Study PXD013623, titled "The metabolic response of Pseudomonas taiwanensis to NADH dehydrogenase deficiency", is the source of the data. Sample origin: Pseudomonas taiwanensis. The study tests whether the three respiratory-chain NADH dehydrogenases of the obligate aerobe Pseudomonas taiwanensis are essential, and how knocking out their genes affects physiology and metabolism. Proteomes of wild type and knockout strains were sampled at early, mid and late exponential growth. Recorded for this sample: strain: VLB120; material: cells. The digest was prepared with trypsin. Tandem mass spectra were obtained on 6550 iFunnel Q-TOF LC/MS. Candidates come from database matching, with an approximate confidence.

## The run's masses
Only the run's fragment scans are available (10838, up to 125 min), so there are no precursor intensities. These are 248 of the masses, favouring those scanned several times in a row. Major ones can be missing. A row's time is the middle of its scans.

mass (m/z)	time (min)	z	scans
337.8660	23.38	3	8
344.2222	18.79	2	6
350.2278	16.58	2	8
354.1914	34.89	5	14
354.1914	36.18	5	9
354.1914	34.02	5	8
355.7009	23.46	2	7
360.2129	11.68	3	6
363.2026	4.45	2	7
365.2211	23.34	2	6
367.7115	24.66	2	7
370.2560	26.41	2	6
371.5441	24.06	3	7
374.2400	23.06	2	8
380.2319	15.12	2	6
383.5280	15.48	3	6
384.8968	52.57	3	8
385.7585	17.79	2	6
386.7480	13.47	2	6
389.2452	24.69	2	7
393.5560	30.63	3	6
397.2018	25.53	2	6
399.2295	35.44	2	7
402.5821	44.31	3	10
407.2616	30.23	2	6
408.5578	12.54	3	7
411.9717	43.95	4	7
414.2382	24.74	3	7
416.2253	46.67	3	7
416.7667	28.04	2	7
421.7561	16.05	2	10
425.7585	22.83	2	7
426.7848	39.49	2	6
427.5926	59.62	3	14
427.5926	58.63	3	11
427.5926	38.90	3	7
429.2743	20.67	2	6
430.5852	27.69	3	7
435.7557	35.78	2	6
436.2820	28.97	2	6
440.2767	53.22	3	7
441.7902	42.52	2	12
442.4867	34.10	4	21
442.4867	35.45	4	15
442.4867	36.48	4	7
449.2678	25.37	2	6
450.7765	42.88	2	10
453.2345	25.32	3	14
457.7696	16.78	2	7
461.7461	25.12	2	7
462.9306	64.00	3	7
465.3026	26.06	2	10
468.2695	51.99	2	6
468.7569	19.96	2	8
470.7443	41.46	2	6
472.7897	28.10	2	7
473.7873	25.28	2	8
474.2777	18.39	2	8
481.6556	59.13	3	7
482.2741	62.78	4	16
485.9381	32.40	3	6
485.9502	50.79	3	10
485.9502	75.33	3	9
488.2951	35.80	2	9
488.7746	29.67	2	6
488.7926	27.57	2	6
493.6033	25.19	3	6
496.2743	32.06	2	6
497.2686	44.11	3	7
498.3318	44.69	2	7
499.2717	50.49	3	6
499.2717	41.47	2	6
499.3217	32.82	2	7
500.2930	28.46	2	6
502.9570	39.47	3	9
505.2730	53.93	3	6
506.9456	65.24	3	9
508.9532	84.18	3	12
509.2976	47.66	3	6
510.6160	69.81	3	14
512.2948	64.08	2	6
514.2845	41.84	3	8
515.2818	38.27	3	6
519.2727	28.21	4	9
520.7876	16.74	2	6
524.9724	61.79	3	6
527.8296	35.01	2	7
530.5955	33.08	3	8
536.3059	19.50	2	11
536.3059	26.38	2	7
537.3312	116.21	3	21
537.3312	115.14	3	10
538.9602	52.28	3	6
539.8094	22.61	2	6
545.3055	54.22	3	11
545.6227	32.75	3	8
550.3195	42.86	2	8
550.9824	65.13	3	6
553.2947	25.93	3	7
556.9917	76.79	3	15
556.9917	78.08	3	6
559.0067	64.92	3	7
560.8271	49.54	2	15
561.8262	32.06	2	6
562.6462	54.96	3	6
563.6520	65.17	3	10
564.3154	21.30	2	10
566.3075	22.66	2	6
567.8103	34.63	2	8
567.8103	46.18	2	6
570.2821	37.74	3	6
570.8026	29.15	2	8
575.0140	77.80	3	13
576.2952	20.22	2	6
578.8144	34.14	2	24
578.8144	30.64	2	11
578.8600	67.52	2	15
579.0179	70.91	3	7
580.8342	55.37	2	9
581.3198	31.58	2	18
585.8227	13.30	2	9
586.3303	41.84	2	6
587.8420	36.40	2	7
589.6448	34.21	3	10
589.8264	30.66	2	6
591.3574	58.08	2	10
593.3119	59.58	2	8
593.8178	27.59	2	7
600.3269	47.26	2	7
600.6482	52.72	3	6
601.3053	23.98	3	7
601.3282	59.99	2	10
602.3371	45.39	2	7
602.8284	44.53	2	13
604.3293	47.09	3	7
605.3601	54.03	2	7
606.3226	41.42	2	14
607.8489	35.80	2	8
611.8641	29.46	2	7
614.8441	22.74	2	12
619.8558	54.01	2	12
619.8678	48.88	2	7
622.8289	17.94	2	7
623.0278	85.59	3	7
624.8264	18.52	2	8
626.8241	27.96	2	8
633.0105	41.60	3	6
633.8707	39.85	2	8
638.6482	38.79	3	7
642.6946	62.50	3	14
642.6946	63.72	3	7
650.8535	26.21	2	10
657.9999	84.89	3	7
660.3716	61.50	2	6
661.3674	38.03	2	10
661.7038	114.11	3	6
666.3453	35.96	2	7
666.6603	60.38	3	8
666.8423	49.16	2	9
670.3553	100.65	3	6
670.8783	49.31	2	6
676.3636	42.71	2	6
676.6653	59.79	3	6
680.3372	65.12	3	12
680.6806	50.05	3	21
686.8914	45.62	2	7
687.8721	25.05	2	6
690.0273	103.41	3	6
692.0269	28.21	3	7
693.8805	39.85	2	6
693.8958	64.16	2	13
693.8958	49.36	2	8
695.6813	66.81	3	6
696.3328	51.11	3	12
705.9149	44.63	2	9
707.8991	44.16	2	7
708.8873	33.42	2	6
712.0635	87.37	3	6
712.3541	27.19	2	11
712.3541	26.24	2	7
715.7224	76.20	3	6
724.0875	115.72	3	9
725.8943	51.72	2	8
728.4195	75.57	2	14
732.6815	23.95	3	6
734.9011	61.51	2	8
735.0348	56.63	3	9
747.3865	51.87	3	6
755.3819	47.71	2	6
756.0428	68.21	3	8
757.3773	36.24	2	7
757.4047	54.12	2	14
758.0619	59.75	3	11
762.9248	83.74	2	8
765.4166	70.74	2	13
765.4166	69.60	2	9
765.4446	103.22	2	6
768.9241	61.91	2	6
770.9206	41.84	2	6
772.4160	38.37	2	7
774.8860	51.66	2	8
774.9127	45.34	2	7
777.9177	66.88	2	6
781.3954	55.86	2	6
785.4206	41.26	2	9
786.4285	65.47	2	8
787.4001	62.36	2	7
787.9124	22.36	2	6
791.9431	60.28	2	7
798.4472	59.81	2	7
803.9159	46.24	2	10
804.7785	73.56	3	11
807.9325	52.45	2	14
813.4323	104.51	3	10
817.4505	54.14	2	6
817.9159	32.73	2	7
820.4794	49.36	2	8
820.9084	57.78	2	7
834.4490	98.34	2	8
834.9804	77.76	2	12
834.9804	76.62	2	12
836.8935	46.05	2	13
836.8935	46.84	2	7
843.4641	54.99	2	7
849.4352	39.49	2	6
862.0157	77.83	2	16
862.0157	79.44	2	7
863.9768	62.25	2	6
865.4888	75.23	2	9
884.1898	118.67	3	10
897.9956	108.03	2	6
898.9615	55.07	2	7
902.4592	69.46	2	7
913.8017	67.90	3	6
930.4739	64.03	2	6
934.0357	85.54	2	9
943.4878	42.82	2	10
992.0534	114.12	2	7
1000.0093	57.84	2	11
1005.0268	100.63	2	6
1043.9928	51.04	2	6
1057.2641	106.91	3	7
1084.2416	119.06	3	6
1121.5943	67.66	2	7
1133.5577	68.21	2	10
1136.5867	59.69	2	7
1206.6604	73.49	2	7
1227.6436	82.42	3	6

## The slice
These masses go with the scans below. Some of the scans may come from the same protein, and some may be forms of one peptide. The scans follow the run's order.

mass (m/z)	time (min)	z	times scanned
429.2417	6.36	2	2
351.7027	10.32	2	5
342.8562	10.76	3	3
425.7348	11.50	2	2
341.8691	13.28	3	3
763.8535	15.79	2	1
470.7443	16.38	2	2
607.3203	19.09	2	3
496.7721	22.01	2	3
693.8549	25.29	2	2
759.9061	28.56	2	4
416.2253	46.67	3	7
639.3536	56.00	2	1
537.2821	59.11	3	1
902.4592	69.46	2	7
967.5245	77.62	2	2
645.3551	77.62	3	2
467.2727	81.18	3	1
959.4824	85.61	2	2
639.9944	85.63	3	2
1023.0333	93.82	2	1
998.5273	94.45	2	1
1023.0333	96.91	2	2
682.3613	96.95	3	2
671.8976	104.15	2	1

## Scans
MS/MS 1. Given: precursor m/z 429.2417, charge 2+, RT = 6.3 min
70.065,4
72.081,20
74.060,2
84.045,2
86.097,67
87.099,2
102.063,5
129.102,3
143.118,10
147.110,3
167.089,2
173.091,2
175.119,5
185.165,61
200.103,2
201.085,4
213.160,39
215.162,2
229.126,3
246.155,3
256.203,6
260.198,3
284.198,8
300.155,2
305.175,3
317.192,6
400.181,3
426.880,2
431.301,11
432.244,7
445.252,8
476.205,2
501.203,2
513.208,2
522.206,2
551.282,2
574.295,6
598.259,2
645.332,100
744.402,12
Identified fragments:
m/z 72.081: immonium V
m/z 84.045: immonium E-H2O
m/z 86.097: immonium L/I
m/z 87.099: immonium L/I isotope
m/z 173.091: internal AE-CO
m/z 175.119: y1
m/z 185.165: a2
m/z 200.103: internal QA
m/z 201.085: internal AE
m/z 213.160: b2
m/z 229.126: y2-NH3
m/z 246.155: y2
m/z 256.203: a3
m/z 284.198: b3
m/z 300.155: internal VAE
m/z 317.192: y3
m/z 400.181: internal AEQA
m/z 445.252: y4
m/z 574.295: y5
m/z 645.332: y6
m/z 744.402: y7
Sequences that fit:
#1 IVAEQAAR (99%)

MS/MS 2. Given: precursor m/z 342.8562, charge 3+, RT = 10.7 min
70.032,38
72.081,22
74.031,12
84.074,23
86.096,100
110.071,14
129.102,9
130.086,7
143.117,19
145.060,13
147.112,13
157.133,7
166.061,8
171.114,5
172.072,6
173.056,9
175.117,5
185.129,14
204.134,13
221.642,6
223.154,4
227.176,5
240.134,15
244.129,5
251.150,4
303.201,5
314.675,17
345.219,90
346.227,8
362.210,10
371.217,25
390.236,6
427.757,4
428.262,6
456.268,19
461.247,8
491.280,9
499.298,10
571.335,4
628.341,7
Identified fragments:
m/z 72.081: immonium V
m/z 86.096: immonium L/I
m/z 110.071: immonium H
m/z 129.102: y1-H2O
m/z 130.086: y1-NH3
m/z 143.117: internal GI-CO
m/z 145.060: a2
m/z 147.112: y1
m/z 171.114: internal GI
m/z 173.056: b2
m/z 204.134: y2
m/z 223.154: internal IH-CO
m/z 227.176: internal II
m/z 244.129: internal SVG
m/z 251.150: internal IH
m/z 303.201: y3
m/z 314.675: y6^2+
m/z 362.210: y7-H2O^2+
m/z 371.217: y7^2+
m/z 390.236: y4
m/z 427.757: y8^2+
m/z 456.268: y9^2+
m/z 491.280: y5
m/z 628.341: y6
Sequences that fit:
#1 N(deam)GIIHTSVGK (99%)

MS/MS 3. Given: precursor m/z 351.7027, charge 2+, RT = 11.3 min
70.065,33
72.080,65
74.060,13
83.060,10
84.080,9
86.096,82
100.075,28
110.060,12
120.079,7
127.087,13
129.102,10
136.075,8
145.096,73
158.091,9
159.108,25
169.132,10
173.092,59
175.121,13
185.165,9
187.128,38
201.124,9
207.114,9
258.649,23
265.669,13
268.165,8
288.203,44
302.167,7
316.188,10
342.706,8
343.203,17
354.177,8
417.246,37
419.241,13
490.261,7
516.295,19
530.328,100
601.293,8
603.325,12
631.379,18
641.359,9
Identified fragments: none made
Sequences that fit: unassigned

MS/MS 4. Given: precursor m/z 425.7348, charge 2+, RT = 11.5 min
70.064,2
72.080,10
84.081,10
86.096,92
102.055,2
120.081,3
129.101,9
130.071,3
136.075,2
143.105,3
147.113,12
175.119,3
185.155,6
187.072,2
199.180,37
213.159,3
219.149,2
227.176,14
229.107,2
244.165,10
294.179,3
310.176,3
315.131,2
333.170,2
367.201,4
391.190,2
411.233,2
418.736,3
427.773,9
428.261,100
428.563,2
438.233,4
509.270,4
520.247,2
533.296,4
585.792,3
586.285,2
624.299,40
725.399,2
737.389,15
Identified fragments:
m/z 84.081: immonium K-NH3
m/z 86.096: immonium L/I
m/z 129.101: y1-H2O
m/z 136.075: immonium Y
m/z 147.113: y1
m/z 187.072: internal DA
m/z 199.180: a2
m/z 227.176: b2
m/z 310.176: y2
m/z 315.131: internal DAAG
m/z 367.201: y3
m/z 438.233: y4
m/z 509.270: y5
m/z 624.299: y6
m/z 737.389: y7
Sequences that fit:
#1 LLDAAGYK (99%)

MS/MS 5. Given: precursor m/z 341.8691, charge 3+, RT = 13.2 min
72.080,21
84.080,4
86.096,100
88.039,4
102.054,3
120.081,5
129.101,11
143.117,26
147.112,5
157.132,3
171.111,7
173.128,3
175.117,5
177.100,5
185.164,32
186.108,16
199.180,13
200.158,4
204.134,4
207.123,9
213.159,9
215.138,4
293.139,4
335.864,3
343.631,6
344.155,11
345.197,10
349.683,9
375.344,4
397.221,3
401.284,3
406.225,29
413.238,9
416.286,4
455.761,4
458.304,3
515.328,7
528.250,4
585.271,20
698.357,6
Identified fragments:
m/z 72.080: immonium V
m/z 86.096: immonium L/I
m/z 102.054: immonium E
m/z 143.117: internal IG-CO
m/z 171.111: internal IG
m/z 175.117: y1
m/z 185.164: a2
m/z 213.159: b2
m/z 293.139: y5^2+
m/z 335.864: parent-H2O^3+
m/z 349.683: y6^2+
m/z 397.221: y7-H2O^2+
m/z 406.225: y7^2+
m/z 455.761: y8^2+
m/z 528.250: y4
m/z 585.271: y5
m/z 698.357: y6
Sequences that fit:
#1 LVLIGHSER (99%)

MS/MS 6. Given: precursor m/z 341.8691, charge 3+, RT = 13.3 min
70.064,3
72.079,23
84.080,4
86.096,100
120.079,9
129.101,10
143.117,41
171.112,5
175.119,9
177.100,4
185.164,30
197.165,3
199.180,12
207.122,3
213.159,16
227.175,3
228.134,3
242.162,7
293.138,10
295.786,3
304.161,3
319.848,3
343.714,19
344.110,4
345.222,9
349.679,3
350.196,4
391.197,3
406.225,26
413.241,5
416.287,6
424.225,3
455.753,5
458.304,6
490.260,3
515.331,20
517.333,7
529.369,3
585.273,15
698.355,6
Same precursor as scan 5 and at about the same time. The peaks in common include that scan's b2, y1, y5, y5^2+, y6, y6^2+, y7^2+ and y8^2+.
Identified fragments:
m/z 72.079: immonium V
m/z 86.096: immonium L/I
m/z 143.117: internal IG-CO
m/z 171.112: internal IG
m/z 175.119: y1
m/z 185.164: a2
m/z 199.180: internal LI-CO
m/z 213.159: b2
m/z 227.175: internal LI
m/z 293.138: y5^2+
m/z 304.161: y2
m/z 349.679: y6^2+
m/z 391.197: y3
m/z 406.225: y7^2+
m/z 455.753: y8^2+
m/z 585.273: y5
m/z 698.355: y6
Sequences that fit:
#1 LVLIGHSER (99%)

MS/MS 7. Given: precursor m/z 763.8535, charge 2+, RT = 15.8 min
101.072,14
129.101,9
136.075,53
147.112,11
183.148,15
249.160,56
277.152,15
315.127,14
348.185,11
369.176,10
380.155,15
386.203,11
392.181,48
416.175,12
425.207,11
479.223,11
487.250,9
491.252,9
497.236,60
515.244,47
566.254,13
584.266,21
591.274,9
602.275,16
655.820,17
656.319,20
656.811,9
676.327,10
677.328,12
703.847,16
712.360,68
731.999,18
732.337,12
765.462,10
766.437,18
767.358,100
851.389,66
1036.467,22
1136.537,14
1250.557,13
Identified fragments:
m/z 101.072: immonium Q
m/z 129.101: y1-H2O
m/z 136.075: immonium Y
m/z 147.112: y1
m/z 249.160: a2
m/z 277.152: b2
m/z 348.185: y3
m/z 392.181: b3
m/z 491.252: b4
m/z 591.274: y5
m/z 676.327: b6
m/z 851.389: y7
m/z 1036.467: y9
m/z 1250.557: y11
Sequences that fit:
#1 YLDVGQPYQDNSK (99%)

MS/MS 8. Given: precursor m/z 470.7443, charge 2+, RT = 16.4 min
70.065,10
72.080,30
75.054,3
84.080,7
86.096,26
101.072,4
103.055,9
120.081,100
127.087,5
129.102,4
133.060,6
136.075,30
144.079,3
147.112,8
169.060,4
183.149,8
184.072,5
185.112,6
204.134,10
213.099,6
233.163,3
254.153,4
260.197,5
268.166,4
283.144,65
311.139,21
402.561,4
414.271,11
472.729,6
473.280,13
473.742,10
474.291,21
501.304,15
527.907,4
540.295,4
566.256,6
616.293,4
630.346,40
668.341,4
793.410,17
Identified fragments:
m/z 70.065: immonium P
m/z 84.080: immonium K-NH3
m/z 86.096: immonium L/I
m/z 120.081: immonium F
m/z 129.102: y1-H2O
m/z 136.075: immonium Y
m/z 147.112: y1
m/z 204.134: y2
m/z 268.166: internal PLG
m/z 283.144: a2
m/z 311.139: b2
m/z 414.271: y4
m/z 501.304: y5
m/z 630.346: y6
m/z 793.410: y7
Sequences that fit:
#1 FYESPLGK (90%)

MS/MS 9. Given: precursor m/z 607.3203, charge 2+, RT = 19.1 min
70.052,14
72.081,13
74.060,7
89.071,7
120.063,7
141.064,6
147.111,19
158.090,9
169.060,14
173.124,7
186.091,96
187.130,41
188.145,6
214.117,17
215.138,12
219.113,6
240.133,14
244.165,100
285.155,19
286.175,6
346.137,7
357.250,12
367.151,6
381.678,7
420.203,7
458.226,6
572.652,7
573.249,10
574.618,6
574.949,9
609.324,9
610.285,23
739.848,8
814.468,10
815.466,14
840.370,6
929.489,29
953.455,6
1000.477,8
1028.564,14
Identified fragments:
m/z 72.081: immonium V
m/z 74.060: immonium T
m/z 147.111: y1
m/z 158.090: a2
m/z 169.060: b2-NH3
m/z 214.117: internal NV
m/z 244.165: y2
m/z 285.155: b3
m/z 357.250: y3
m/z 458.226: internal TDQI
m/z 814.468: y7
m/z 840.370: b8-NH3
m/z 929.489: y8
m/z 953.455: b9-NH3
m/z 1028.564: y9
Sequences that fit:
#1 ANVDTDQIIPK (99%)

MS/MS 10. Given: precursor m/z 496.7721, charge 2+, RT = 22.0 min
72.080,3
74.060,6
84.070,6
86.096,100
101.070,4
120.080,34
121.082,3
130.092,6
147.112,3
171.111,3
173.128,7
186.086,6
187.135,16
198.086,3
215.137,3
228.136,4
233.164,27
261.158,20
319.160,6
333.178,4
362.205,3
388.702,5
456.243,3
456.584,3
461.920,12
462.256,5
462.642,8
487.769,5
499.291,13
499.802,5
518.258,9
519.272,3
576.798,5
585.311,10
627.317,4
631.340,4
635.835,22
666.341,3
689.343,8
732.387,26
Identified fragments:
m/z 74.060: immonium T
m/z 86.096: immonium L/I
m/z 120.080: immonium F
m/z 147.112: y1
m/z 186.086: internal AN
m/z 215.137: internal LT
m/z 233.164: a2
m/z 261.158: b2
m/z 333.178: y3
m/z 362.205: b3
m/z 487.769: parent-H2O^2+
m/z 518.258: y5
m/z 631.340: y6
m/z 732.387: y7
Sequences that fit:
#1 FLTLANADK (99%)

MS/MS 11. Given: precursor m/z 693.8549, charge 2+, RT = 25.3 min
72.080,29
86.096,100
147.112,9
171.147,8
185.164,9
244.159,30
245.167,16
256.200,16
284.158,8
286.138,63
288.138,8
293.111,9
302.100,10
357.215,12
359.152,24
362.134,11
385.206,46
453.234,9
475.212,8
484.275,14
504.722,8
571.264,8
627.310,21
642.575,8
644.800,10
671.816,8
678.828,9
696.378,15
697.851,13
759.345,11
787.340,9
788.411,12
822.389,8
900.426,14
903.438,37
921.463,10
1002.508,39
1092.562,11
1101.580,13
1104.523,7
Identified fragments:
m/z 72.080: immonium V
m/z 86.096: immonium L/I
m/z 147.112: y1
m/z 286.138: b3
m/z 385.206: b4
m/z 484.275: b5
m/z 788.411: y8
m/z 903.438: y9
m/z 1002.508: y10
m/z 1101.580: y11
Sequences that fit:
#1 GDIVVDGTSIADPK (90%)

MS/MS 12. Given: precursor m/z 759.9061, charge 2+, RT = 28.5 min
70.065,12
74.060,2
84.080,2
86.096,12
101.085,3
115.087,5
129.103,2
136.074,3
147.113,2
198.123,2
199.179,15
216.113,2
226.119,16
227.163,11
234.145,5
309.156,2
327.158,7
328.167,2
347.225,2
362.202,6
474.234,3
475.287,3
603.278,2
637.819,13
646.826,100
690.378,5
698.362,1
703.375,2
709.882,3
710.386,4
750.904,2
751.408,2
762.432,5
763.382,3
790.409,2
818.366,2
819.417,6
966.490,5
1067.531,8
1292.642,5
Identified fragments:
m/z 70.065: immonium P
m/z 74.060: immonium T
m/z 84.080: immonium K-NH3
m/z 86.096: immonium L/I
m/z 129.103: y1-H2O
m/z 147.113: y1
m/z 198.123: internal PQ-CO
m/z 199.179: a2
m/z 226.119: internal PQ
m/z 234.145: y2
m/z 362.202: y3
m/z 474.234: internal PQTF
m/z 475.287: y4
m/z 603.278: internal PQTFE
m/z 637.819: y12-H2O^2+
m/z 646.826: y12^2+
m/z 690.378: y7
m/z 703.375: y13^2+
m/z 750.904: parent-H2O^2+
m/z 751.408: parent-NH3^2+
m/z 819.417: y8
m/z 966.490: y9
m/z 1067.531: y10
m/z 1292.642: y12
Sequences that fit:
#1 LLPQTFEGGTIQSK (99%)

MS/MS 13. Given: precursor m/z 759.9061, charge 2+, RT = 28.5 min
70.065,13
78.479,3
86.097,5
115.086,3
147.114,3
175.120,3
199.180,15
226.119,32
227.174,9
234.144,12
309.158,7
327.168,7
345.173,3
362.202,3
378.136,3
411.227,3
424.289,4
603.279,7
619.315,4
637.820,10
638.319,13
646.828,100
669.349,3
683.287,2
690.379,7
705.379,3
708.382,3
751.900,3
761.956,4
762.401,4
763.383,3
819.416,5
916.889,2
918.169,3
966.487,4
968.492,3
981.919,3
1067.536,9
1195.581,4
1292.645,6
Same precursor as scan 12 and at about the same time. The peaks in common include scan 12's y2, y3, y7, y8, y9, y10, y12 and y12^2+.
Identified fragments:
m/z 70.065: immonium P
m/z 86.097: immonium L/I
m/z 147.114: y1
m/z 199.180: a2
m/z 226.119: internal PQ
m/z 227.174: b2
m/z 234.144: y2
m/z 309.158: internal PQT-H2O
m/z 327.168: internal PQT
m/z 345.173: y3-NH3
m/z 362.202: y3
m/z 603.279: internal PQTFE
m/z 637.820: y12-H2O^2+
m/z 638.319: y12-NH3^2+
m/z 646.828: y12^2+
m/z 690.379: y7
m/z 819.416: y8
m/z 966.487: y9
m/z 1067.536: y10
m/z 1195.581: y11
m/z 1292.645: y12
Sequences that fit:
#1 LLPQTFEGGTIQSK (99%)

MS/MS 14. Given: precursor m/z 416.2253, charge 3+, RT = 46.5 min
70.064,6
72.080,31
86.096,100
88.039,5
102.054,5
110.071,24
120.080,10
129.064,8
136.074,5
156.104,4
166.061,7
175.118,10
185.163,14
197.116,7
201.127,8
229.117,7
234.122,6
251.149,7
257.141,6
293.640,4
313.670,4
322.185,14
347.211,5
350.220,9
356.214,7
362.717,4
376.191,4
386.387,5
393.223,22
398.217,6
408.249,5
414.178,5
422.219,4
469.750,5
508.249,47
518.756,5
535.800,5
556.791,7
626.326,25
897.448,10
Identified fragments:
m/z 72.080: immonium V
m/z 86.096: immonium L/I
m/z 88.039: immonium D
m/z 102.054: immonium E
m/z 110.071: immonium H
m/z 120.080: immonium F
m/z 175.118: y1
m/z 185.163: a2
m/z 197.116: y3^2+
m/z 229.117: internal ID
m/z 251.149: internal LH
m/z 313.670: b5^2+
m/z 322.185: y2
m/z 350.220: b3
m/z 376.191: y3-NH3
m/z 393.223: y3
m/z 398.217: internal LHF
m/z 414.178: internal HFE
m/z 508.249: y4
m/z 626.326: b5
m/z 897.448: y7
Sequences that fit:
#1 VLHFEIDAFR (90%)

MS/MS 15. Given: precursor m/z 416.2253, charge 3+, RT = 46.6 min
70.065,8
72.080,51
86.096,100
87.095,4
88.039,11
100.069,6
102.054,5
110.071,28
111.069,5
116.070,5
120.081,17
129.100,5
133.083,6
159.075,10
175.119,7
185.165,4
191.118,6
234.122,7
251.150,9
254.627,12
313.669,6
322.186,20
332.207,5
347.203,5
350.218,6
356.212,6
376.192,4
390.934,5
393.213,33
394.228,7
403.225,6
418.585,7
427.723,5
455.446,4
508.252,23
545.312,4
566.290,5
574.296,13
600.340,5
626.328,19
The same precursor as scan 14 and at about the same time. The peaks in common include that scan's b3, b5, b5^2+, y1, y2 and y4.
Identified fragments:
m/z 72.080: immonium V
m/z 86.096: immonium L/I
m/z 88.039: immonium D
m/z 102.054: immonium E
m/z 110.071: immonium H
m/z 120.081: immonium F
m/z 175.119: y1
m/z 185.165: a2
m/z 251.150: internal LH
m/z 254.627: y4^2+
m/z 313.669: b5^2+
m/z 322.186: y2
m/z 332.207: b3-H2O
m/z 350.218: b3
m/z 376.192: y3-NH3
m/z 427.723: b7^2+
m/z 508.252: y4
m/z 574.296: y9^2+
m/z 626.328: b5
Sequences that fit:
#1 VLHFEIDAFR (90%)

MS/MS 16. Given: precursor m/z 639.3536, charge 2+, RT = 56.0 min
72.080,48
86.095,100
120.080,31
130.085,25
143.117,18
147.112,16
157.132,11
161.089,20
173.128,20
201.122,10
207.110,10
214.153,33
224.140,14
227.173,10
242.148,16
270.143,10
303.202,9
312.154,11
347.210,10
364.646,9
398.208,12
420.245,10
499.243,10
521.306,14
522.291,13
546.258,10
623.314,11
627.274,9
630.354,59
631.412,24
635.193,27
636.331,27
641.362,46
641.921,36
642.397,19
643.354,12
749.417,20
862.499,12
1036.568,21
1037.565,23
Identified fragments:
m/z 72.080: immonium V
m/z 86.095: immonium L/I
m/z 120.080: immonium F
m/z 130.085: y1-NH3
m/z 147.112: y1
m/z 173.128: internal LS-CO
m/z 201.122: internal LS
m/z 214.153: a2
m/z 224.140: b2-H2O
m/z 227.173: internal II
m/z 242.148: b2
m/z 303.202: y3
m/z 312.154: b3-NH3
m/z 521.306: y5
m/z 630.354: parent-H2O^2+
m/z 636.331: y6
m/z 749.417: y7
m/z 862.499: y8
m/z 1036.568: y10
m/z 1037.565: y10 isotope
Sequences that fit:
#1 QLSSIIDAFGVK (99%)

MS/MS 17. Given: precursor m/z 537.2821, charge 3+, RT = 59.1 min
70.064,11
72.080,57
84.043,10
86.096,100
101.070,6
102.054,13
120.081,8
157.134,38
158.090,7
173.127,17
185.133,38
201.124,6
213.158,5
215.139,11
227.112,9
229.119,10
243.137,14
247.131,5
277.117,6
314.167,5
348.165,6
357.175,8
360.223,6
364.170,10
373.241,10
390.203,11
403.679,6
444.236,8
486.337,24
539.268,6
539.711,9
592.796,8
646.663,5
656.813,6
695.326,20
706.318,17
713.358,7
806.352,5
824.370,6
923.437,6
Identified fragments:
m/z 70.064: immonium P
m/z 72.080: immonium V
m/z 84.043: immonium E-H2O
m/z 86.096: immonium L/I
m/z 102.054: immonium E
m/z 120.081: immonium F
m/z 157.134: a2
m/z 201.124: internal VE-CO
m/z 213.158: internal LV
m/z 227.112: y2
m/z 229.119: internal VE
m/z 277.117: internal EF
m/z 348.165: y6^2+
m/z 360.223: internal FLV
m/z 364.170: y3
m/z 390.203: internal LEF
m/z 403.679: y7-H2O^2+
m/z 656.813: y11^2+
m/z 695.326: y6
m/z 713.358: y12^2+
m/z 806.352: y7-H2O
m/z 824.370: y7
m/z 923.437: y8
Sequences that fit:
#1 ALLEFLVEPAYHHA (99%)

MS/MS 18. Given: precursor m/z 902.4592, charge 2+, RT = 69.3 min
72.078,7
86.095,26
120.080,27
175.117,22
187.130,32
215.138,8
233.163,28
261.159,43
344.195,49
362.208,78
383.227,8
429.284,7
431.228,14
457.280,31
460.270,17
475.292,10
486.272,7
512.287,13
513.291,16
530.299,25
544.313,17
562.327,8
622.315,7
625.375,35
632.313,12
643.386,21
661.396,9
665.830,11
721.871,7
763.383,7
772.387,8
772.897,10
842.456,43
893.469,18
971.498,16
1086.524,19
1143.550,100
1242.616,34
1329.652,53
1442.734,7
Identified fragments: none made
Sequences that fit: unidentified

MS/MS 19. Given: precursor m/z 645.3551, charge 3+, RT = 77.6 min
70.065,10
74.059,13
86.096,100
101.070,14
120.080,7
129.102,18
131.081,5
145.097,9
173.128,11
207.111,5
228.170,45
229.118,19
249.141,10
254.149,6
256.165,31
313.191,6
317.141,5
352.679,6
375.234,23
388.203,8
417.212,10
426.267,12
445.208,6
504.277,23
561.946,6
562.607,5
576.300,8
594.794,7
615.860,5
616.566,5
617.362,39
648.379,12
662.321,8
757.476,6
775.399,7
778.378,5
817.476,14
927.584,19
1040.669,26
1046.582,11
Identified fragments:
m/z 74.059: immonium T
m/z 86.096: immonium L/I
m/z 101.070: immonium Q
m/z 120.080: immonium F
m/z 229.118: b2
m/z 375.234: y3
m/z 426.267: internal IQAI
m/z 445.208: b4-H2O
m/z 504.277: y4
m/z 576.300: b5
m/z 615.860: y12^2+
m/z 617.362: y5
m/z 775.399: b7
m/z 817.476: y7
m/z 1046.582: y10
Sequences that fit:
#1 LDSFIQAIGTASILETVR (99%)

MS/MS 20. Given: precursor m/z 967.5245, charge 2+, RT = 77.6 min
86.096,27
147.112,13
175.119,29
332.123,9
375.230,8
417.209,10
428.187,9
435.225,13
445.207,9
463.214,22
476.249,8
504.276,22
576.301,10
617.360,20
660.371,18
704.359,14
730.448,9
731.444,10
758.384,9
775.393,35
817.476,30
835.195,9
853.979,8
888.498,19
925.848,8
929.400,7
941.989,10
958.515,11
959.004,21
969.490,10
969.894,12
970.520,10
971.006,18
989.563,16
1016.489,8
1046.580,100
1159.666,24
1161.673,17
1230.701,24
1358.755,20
The same neutral mass as scan 19, at another charge and at about the same time. Shared peaks include that scan's b5, b7, y3, y4, y5, y7 and y10.
Identified fragments:
m/z 86.096: immonium L/I
m/z 175.119: y1
m/z 375.230: y3
m/z 435.225: a4
m/z 445.207: b4-H2O
m/z 463.214: b4
m/z 476.249: internal SFIQ
m/z 504.276: y4
m/z 576.301: b5
m/z 617.360: y5
m/z 704.359: b6
m/z 730.448: y6
m/z 775.393: b7
m/z 817.476: y7
m/z 958.515: parent-H2O^2+
m/z 989.563: y9
m/z 1046.580: y10
m/z 1159.666: y11
m/z 1230.701: y12
m/z 1358.755: y13
Sequences that fit:
#1 LDSFIQAIGTASILETVR (99%)

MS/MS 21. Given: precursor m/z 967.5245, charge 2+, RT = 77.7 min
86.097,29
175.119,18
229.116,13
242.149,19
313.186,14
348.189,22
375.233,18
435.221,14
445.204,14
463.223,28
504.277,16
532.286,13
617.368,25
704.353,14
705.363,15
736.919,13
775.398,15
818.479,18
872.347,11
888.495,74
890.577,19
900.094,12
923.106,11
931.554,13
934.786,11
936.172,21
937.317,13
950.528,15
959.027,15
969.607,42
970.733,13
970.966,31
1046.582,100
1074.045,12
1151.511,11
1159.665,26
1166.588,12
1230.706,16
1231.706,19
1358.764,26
Same precursor as scan 20 and at about the same time. The peaks in common include that scan's y1, y3, y4, y5, y10, y11, y12 and y13.
Identified fragments:
m/z 86.097: immonium L/I
m/z 175.119: y1
m/z 229.116: b2
m/z 242.149: internal IQ
m/z 313.186: internal IQA
m/z 348.189: internal SFI
m/z 375.233: y3
m/z 435.221: a4
m/z 445.204: b4-H2O
m/z 463.223: b4
m/z 504.277: y4
m/z 617.368: y5
m/z 704.353: b6
m/z 775.398: b7
m/z 888.495: b8
m/z 959.027: parent-NH3^2+
m/z 1046.582: y10
m/z 1159.665: y11
m/z 1230.706: y12
m/z 1231.706: y12 isotope
m/z 1358.764: y13
Sequences that fit:
#1 LDSFIQAIGTASILETVR (99%)

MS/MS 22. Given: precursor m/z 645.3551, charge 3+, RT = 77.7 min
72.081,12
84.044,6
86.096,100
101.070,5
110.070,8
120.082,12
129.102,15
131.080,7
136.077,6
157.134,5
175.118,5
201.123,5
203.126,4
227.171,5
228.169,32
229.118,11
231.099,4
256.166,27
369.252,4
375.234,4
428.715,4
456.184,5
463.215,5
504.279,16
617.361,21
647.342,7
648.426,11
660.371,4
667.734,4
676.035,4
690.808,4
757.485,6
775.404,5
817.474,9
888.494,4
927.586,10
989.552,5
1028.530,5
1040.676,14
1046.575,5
The same precursor as scan 19 and at about the same time. Recurring here: that scan's b2, b7, y3, y4, y5, y7 and y10.
Identified fragments:
m/z 72.081: immonium V
m/z 84.044: immonium E-H2O
m/z 86.096: immonium L/I
m/z 101.070: immonium Q
m/z 120.082: immonium F
m/z 175.118: y1
m/z 201.123: a2
m/z 229.118: b2
m/z 231.099: internal ET
m/z 375.234: y3
m/z 463.215: b4
m/z 504.279: y4
m/z 617.361: y5
m/z 775.404: b7
m/z 817.474: y7
m/z 888.494: b8
m/z 989.552: y9
m/z 1028.530: b10-H2O
m/z 1046.575: y10
Sequences that fit:
#1 LDSFIQAIGTASILETVR (99%)

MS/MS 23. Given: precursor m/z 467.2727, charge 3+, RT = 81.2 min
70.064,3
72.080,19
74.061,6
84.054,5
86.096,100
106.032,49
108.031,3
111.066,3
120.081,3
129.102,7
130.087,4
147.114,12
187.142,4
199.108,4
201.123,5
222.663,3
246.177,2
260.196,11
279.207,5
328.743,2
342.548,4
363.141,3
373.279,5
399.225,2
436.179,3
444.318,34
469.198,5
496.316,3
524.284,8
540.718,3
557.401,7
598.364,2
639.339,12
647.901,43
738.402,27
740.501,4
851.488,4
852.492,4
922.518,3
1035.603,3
Identified fragments:
m/z 72.080: immonium V
m/z 74.061: y1^2+
m/z 86.096: immonium L/I
m/z 129.102: y1-H2O
m/z 130.087: y1-NH3
m/z 147.114: y1
m/z 187.142: y3^2+
m/z 222.663: y4^2+
m/z 260.196: y2
m/z 373.279: y3
m/z 444.318: y4
Sequences that fit:
#1 INVLAETNTAIIK (25%)

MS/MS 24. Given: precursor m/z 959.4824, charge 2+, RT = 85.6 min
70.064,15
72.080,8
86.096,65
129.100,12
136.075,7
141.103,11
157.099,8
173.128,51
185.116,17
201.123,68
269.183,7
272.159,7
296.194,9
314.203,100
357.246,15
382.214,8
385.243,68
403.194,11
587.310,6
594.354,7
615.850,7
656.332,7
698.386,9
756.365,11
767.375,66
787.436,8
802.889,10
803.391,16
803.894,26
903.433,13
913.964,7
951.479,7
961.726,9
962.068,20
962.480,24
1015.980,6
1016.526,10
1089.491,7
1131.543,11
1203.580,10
Identified fragments:
m/z 70.064: immonium P
m/z 86.096: immonium L/I
m/z 129.100: y1-H2O
m/z 173.128: a2
m/z 201.123: b2
m/z 296.194: b3-H2O
m/z 314.203: b3
m/z 357.246: a4
m/z 385.243: b4
m/z 403.194: internal APSF
m/z 698.386: b7-H2O
m/z 756.365: y6
m/z 767.375: y13^2+
m/z 787.436: b8
m/z 802.889: y14^2+
m/z 803.391: y14^2+ isotope
m/z 803.894: y14^2+ 2nd isotope
m/z 903.433: y7
m/z 1016.526: y8
m/z 1131.543: y9
Sequences that fit:
#1 SIIAPSFADIFFNNSFK (90%)

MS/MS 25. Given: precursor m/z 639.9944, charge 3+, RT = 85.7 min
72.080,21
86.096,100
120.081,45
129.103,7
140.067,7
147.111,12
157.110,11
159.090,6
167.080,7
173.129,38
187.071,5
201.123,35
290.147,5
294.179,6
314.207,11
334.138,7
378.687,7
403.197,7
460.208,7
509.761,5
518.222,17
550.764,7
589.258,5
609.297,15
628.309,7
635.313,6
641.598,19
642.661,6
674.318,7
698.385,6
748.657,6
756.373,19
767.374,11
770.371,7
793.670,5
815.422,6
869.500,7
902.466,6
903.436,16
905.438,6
Same neutral mass as scan 24, in a different charge state and at about the same time. The peaks in common include scan 24's b2, b3, y6, y7 and y13^2+.
Identified fragments:
m/z 86.096: immonium L/I
m/z 120.081: immonium F
m/z 129.103: y1-H2O
m/z 147.111: y1
m/z 173.129: a2
m/z 187.071: internal AD
m/z 201.123: b2
m/z 294.179: y2
m/z 314.207: b3
m/z 334.138: internal FAD
m/z 378.687: y6^2+
m/z 403.197: internal APSF
m/z 518.222: internal PSFAD
m/z 609.297: y5
m/z 698.385: b7-H2O
m/z 756.373: y6
m/z 767.374: y13^2+
m/z 902.466: b9
m/z 903.436: y7
Sequences that fit:
#1 SIIAPSFADIFFNNSFK (99%)

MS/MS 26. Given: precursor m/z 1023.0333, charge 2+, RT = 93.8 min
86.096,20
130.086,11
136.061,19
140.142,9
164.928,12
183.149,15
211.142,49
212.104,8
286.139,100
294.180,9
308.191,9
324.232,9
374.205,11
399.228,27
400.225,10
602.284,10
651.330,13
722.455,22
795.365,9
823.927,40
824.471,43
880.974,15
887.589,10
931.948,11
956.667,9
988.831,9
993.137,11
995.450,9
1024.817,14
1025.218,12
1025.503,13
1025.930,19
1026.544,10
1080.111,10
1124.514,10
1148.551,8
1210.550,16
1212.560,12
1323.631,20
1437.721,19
Identified fragments:
m/z 86.096: immonium L/I
m/z 130.086: y1-NH3
m/z 183.149: internal LP-CO
m/z 211.142: internal LP
m/z 286.139: b3
m/z 294.180: y2
m/z 399.228: b4
m/z 651.330: y5
m/z 722.455: b7
m/z 823.927: y14^2+
m/z 1210.550: y10
m/z 1323.631: y11
Sequences that fit:
#1 N(deam)GLLPIILSDEEVDELFK (85%)

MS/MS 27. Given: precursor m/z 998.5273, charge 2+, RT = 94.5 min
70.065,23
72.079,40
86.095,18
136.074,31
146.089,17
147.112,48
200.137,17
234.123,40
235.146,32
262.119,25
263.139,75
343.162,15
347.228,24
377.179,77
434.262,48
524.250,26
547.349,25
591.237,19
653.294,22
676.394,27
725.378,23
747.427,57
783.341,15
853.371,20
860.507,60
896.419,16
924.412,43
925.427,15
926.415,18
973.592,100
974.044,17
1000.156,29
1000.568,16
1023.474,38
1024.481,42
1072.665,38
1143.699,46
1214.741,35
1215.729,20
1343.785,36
Identified fragments:
m/z 72.079: immonium V
m/z 86.095: immonium L/I
m/z 136.074: immonium Y
m/z 147.112: y1
m/z 234.123: internal NF-CO
m/z 235.146: a2
m/z 262.119: internal NF
m/z 263.139: b2
m/z 347.228: y3
m/z 377.179: b3
m/z 434.262: y4
m/z 524.250: b4
m/z 547.349: y5
m/z 653.294: b5
m/z 676.394: y6
m/z 747.427: y7
m/z 853.371: b7
m/z 860.507: y8
m/z 896.419: a8
m/z 924.412: b8
m/z 973.592: y9
m/z 1023.474: b9
m/z 1024.481: b9 isotope
m/z 1072.665: y10
m/z 1143.699: y11
m/z 1214.741: y12
m/z 1343.785: y13
Sequences that fit:
#1 VYNFEEAAVLLAELSTVK (99%)

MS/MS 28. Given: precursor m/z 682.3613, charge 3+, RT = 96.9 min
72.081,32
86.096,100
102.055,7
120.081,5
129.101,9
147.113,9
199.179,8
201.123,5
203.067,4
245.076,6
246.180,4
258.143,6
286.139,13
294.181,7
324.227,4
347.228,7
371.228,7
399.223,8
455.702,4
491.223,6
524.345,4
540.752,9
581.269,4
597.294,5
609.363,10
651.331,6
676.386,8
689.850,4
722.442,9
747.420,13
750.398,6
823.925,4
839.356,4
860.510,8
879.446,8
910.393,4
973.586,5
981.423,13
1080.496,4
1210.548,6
The same neutral mass as scan 26, in a different charge state, but 3 min later. Shared peaks include that scan's b3, b4, b7, y2, y5, y10 and y14^2+.
Identified fragments:
m/z 72.081: immonium V
m/z 86.096: immonium L/I
m/z 102.055: immonium E
m/z 120.081: immonium F
m/z 129.101: y1-H2O
m/z 147.113: y1
m/z 201.123: internal LS
m/z 203.067: internal SD
m/z 245.076: internal DE
m/z 258.143: a3
m/z 286.139: b3
m/z 294.181: y2
m/z 324.227: internal LLP
m/z 371.228: a4
m/z 399.223: b4
m/z 524.345: internal PIILS
m/z 609.363: b6
m/z 651.331: y5
m/z 722.442: b7
m/z 750.398: y6
m/z 823.925: y14^2+
m/z 879.446: y7
m/z 1210.548: y10
Sequences that fit:
#1 N(deam)GLLPIILSDEEVDELFK (95%)

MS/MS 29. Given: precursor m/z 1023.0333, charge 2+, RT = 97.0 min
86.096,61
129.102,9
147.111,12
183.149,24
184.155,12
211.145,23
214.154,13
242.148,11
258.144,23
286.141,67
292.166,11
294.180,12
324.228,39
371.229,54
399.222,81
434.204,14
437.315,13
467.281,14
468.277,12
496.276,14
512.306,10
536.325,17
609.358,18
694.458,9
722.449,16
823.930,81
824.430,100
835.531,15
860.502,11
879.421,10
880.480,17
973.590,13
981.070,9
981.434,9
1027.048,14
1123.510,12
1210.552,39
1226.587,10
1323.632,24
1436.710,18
The same precursor as scan 26, but 3 min later. Recurring here: scan 26's b3, b4, b7, y2, y10, y11 and y14^2+.
Identified fragments:
m/z 86.096: immonium L/I
m/z 129.102: y1-H2O
m/z 147.111: y1
m/z 183.149: internal LP-CO
m/z 211.145: internal LP
m/z 258.144: a3
m/z 286.141: b3
m/z 294.180: y2
m/z 324.228: internal LLP
m/z 371.229: a4
m/z 399.222: b4
m/z 437.315: internal LLPI
m/z 496.276: b5
m/z 609.358: b6
m/z 722.449: b7
m/z 823.930: y14^2+
m/z 824.430: y14^2+ isotope
m/z 835.531: b8
m/z 880.480: y15^2+
m/z 1123.510: y9
m/z 1210.552: y10
m/z 1323.632: y11
m/z 1436.710: y12
Sequences that fit:
#1 N(deam)GLLPIILSDEEVDELFK (98%)

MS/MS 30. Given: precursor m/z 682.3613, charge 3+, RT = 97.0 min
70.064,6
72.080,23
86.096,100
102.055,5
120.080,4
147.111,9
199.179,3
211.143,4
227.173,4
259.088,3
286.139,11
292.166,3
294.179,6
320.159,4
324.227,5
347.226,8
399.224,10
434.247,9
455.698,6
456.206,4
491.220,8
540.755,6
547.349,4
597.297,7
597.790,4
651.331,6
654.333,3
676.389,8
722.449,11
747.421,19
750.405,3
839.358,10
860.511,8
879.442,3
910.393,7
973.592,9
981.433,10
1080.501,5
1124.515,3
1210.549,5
Same precursor as scan 28 and at about the same time. The peaks in common include that scan's b4, b7, y1, y2, y5, y6, y7 and y10.
Identified fragments:
m/z 70.064: immonium P
m/z 72.080: immonium V
m/z 86.096: immonium L/I
m/z 102.055: immonium E
m/z 120.080: immonium F
m/z 147.111: y1
m/z 199.179: internal LL-CO
m/z 211.143: internal LP
m/z 227.173: internal LL
m/z 286.139: b3
m/z 294.179: y2
m/z 324.227: internal LLP
m/z 399.224: b4
m/z 651.331: y5
m/z 722.449: b7
m/z 750.405: y6
m/z 879.442: y7
m/z 1210.549: y10
Sequences that fit:
#1 N(deam)GLLPIILSDEEVDELFK (95%)

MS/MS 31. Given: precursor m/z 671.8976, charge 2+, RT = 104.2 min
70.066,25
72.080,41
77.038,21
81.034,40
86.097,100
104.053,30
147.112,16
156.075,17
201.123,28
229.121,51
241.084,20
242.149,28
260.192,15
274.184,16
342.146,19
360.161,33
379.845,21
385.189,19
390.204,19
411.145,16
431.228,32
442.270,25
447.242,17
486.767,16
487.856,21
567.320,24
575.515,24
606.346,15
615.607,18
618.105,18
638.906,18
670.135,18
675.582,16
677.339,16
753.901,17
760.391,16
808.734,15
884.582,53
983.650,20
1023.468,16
Identified fragments:
m/z 72.080: immonium V
m/z 86.097: immonium L/I
m/z 104.053: immonium M
m/z 147.112: y1
m/z 201.123: a2
m/z 229.121: b2
m/z 260.192: y2
m/z 342.146: b3-H2O
m/z 360.161: b3
m/z 884.582: y8
m/z 983.650: y9
Sequences that fit:
#1 DLMVLDVLALIK (90%)

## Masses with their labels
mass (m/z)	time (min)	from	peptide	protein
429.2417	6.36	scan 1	IVAEQAAR	rpsB
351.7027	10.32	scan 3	no label	-
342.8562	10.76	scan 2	N(deam)GIIHTSVGK	rplA
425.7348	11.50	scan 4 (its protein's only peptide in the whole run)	LLDAAGYK	gcvH (rests on one peptide)
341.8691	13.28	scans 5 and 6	LVLIGHSER	tpiA
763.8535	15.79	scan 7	YLDVGQPYQDNSK	leuD
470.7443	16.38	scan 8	FYESPLGK	DUF2059 domain-containing protein (A0ABR6V716)
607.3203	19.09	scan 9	ANVDTDQIIPK	leuD
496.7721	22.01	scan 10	FLTLANADK	DUF2059 domain-containing protein (A0ABR6V716)
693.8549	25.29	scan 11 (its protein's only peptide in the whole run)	GDIVVDGTSIADPK	Amino acid ABC transporter ATP-binding protein (A0A7L9GGH3) (rests on one peptide)
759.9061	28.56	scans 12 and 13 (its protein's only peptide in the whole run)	LLPQTFEGGTIQSK	OprD family porin (A0A7L9GJ04) (rests on one peptide)
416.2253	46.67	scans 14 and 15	VLHFEIDAFR	leuD
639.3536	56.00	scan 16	QLSSIIDAFGVK	tpiA
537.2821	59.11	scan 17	ALLEFLVEPAYHHA	argF
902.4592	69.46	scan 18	no label	-
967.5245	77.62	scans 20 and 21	LDSFIQAIGTASILETVR	ilvN
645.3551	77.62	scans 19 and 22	LDSFIQAIGTASILETVR	ilvN
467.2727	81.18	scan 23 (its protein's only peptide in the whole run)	INVLAETNTAIIK (only a guess)	Lrp/AsnC family transcriptional regulator (A0ABR6VBN8), if the peptide is right (rests on one peptide)
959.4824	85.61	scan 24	SIIAPSFADIFFNNSFK	leuD
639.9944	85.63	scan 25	SIIAPSFADIFFNNSFK	leuD
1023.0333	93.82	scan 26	N(deam)GLLPIILSDEEVDELFK	leuD
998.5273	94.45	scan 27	VYNFEEAAVLLAELSTVK	rplA
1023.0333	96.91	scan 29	N(deam)GLLPIILSDEEVDELFK	leuD
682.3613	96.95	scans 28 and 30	N(deam)GLLPIILSDEEVDELFK	leuD
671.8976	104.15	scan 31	DLMVLDVLALIK	Fumarate reductase iron-sulfur subunit (A0ABR6V0R6)

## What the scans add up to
- Scans 2 and 27: 2 peptides of Large ribosomal subunit protein uL1 (rplA, A0ABR6VEC8). These scans cover residues 20-37 and 168-177 of its 231 residues.
- Scans 5, 6 and 16: 2 peptides of Triosephosphate isomerase (tpiA, A0ABR6V3F5). These scans cover residues 90-98 and 146-157 of its 251 residues.
- Scans 7, 9, 14, 15, 24, 25, 26, 28, 29 and 30: 5 peptides of 3-isopropylmalate dehydratase small subunit (leuD, A0ABR6VD09). These scans cover residues 17-27, 48-60, 106-140 and 166-175 of its 214 residues.
- Scans 8 and 10: 2 peptides of DUF2059 domain-containing protein (HU747_11790, A0ABR6V716). These scans cover residues 34-42 and 115-122 of its 174 residues.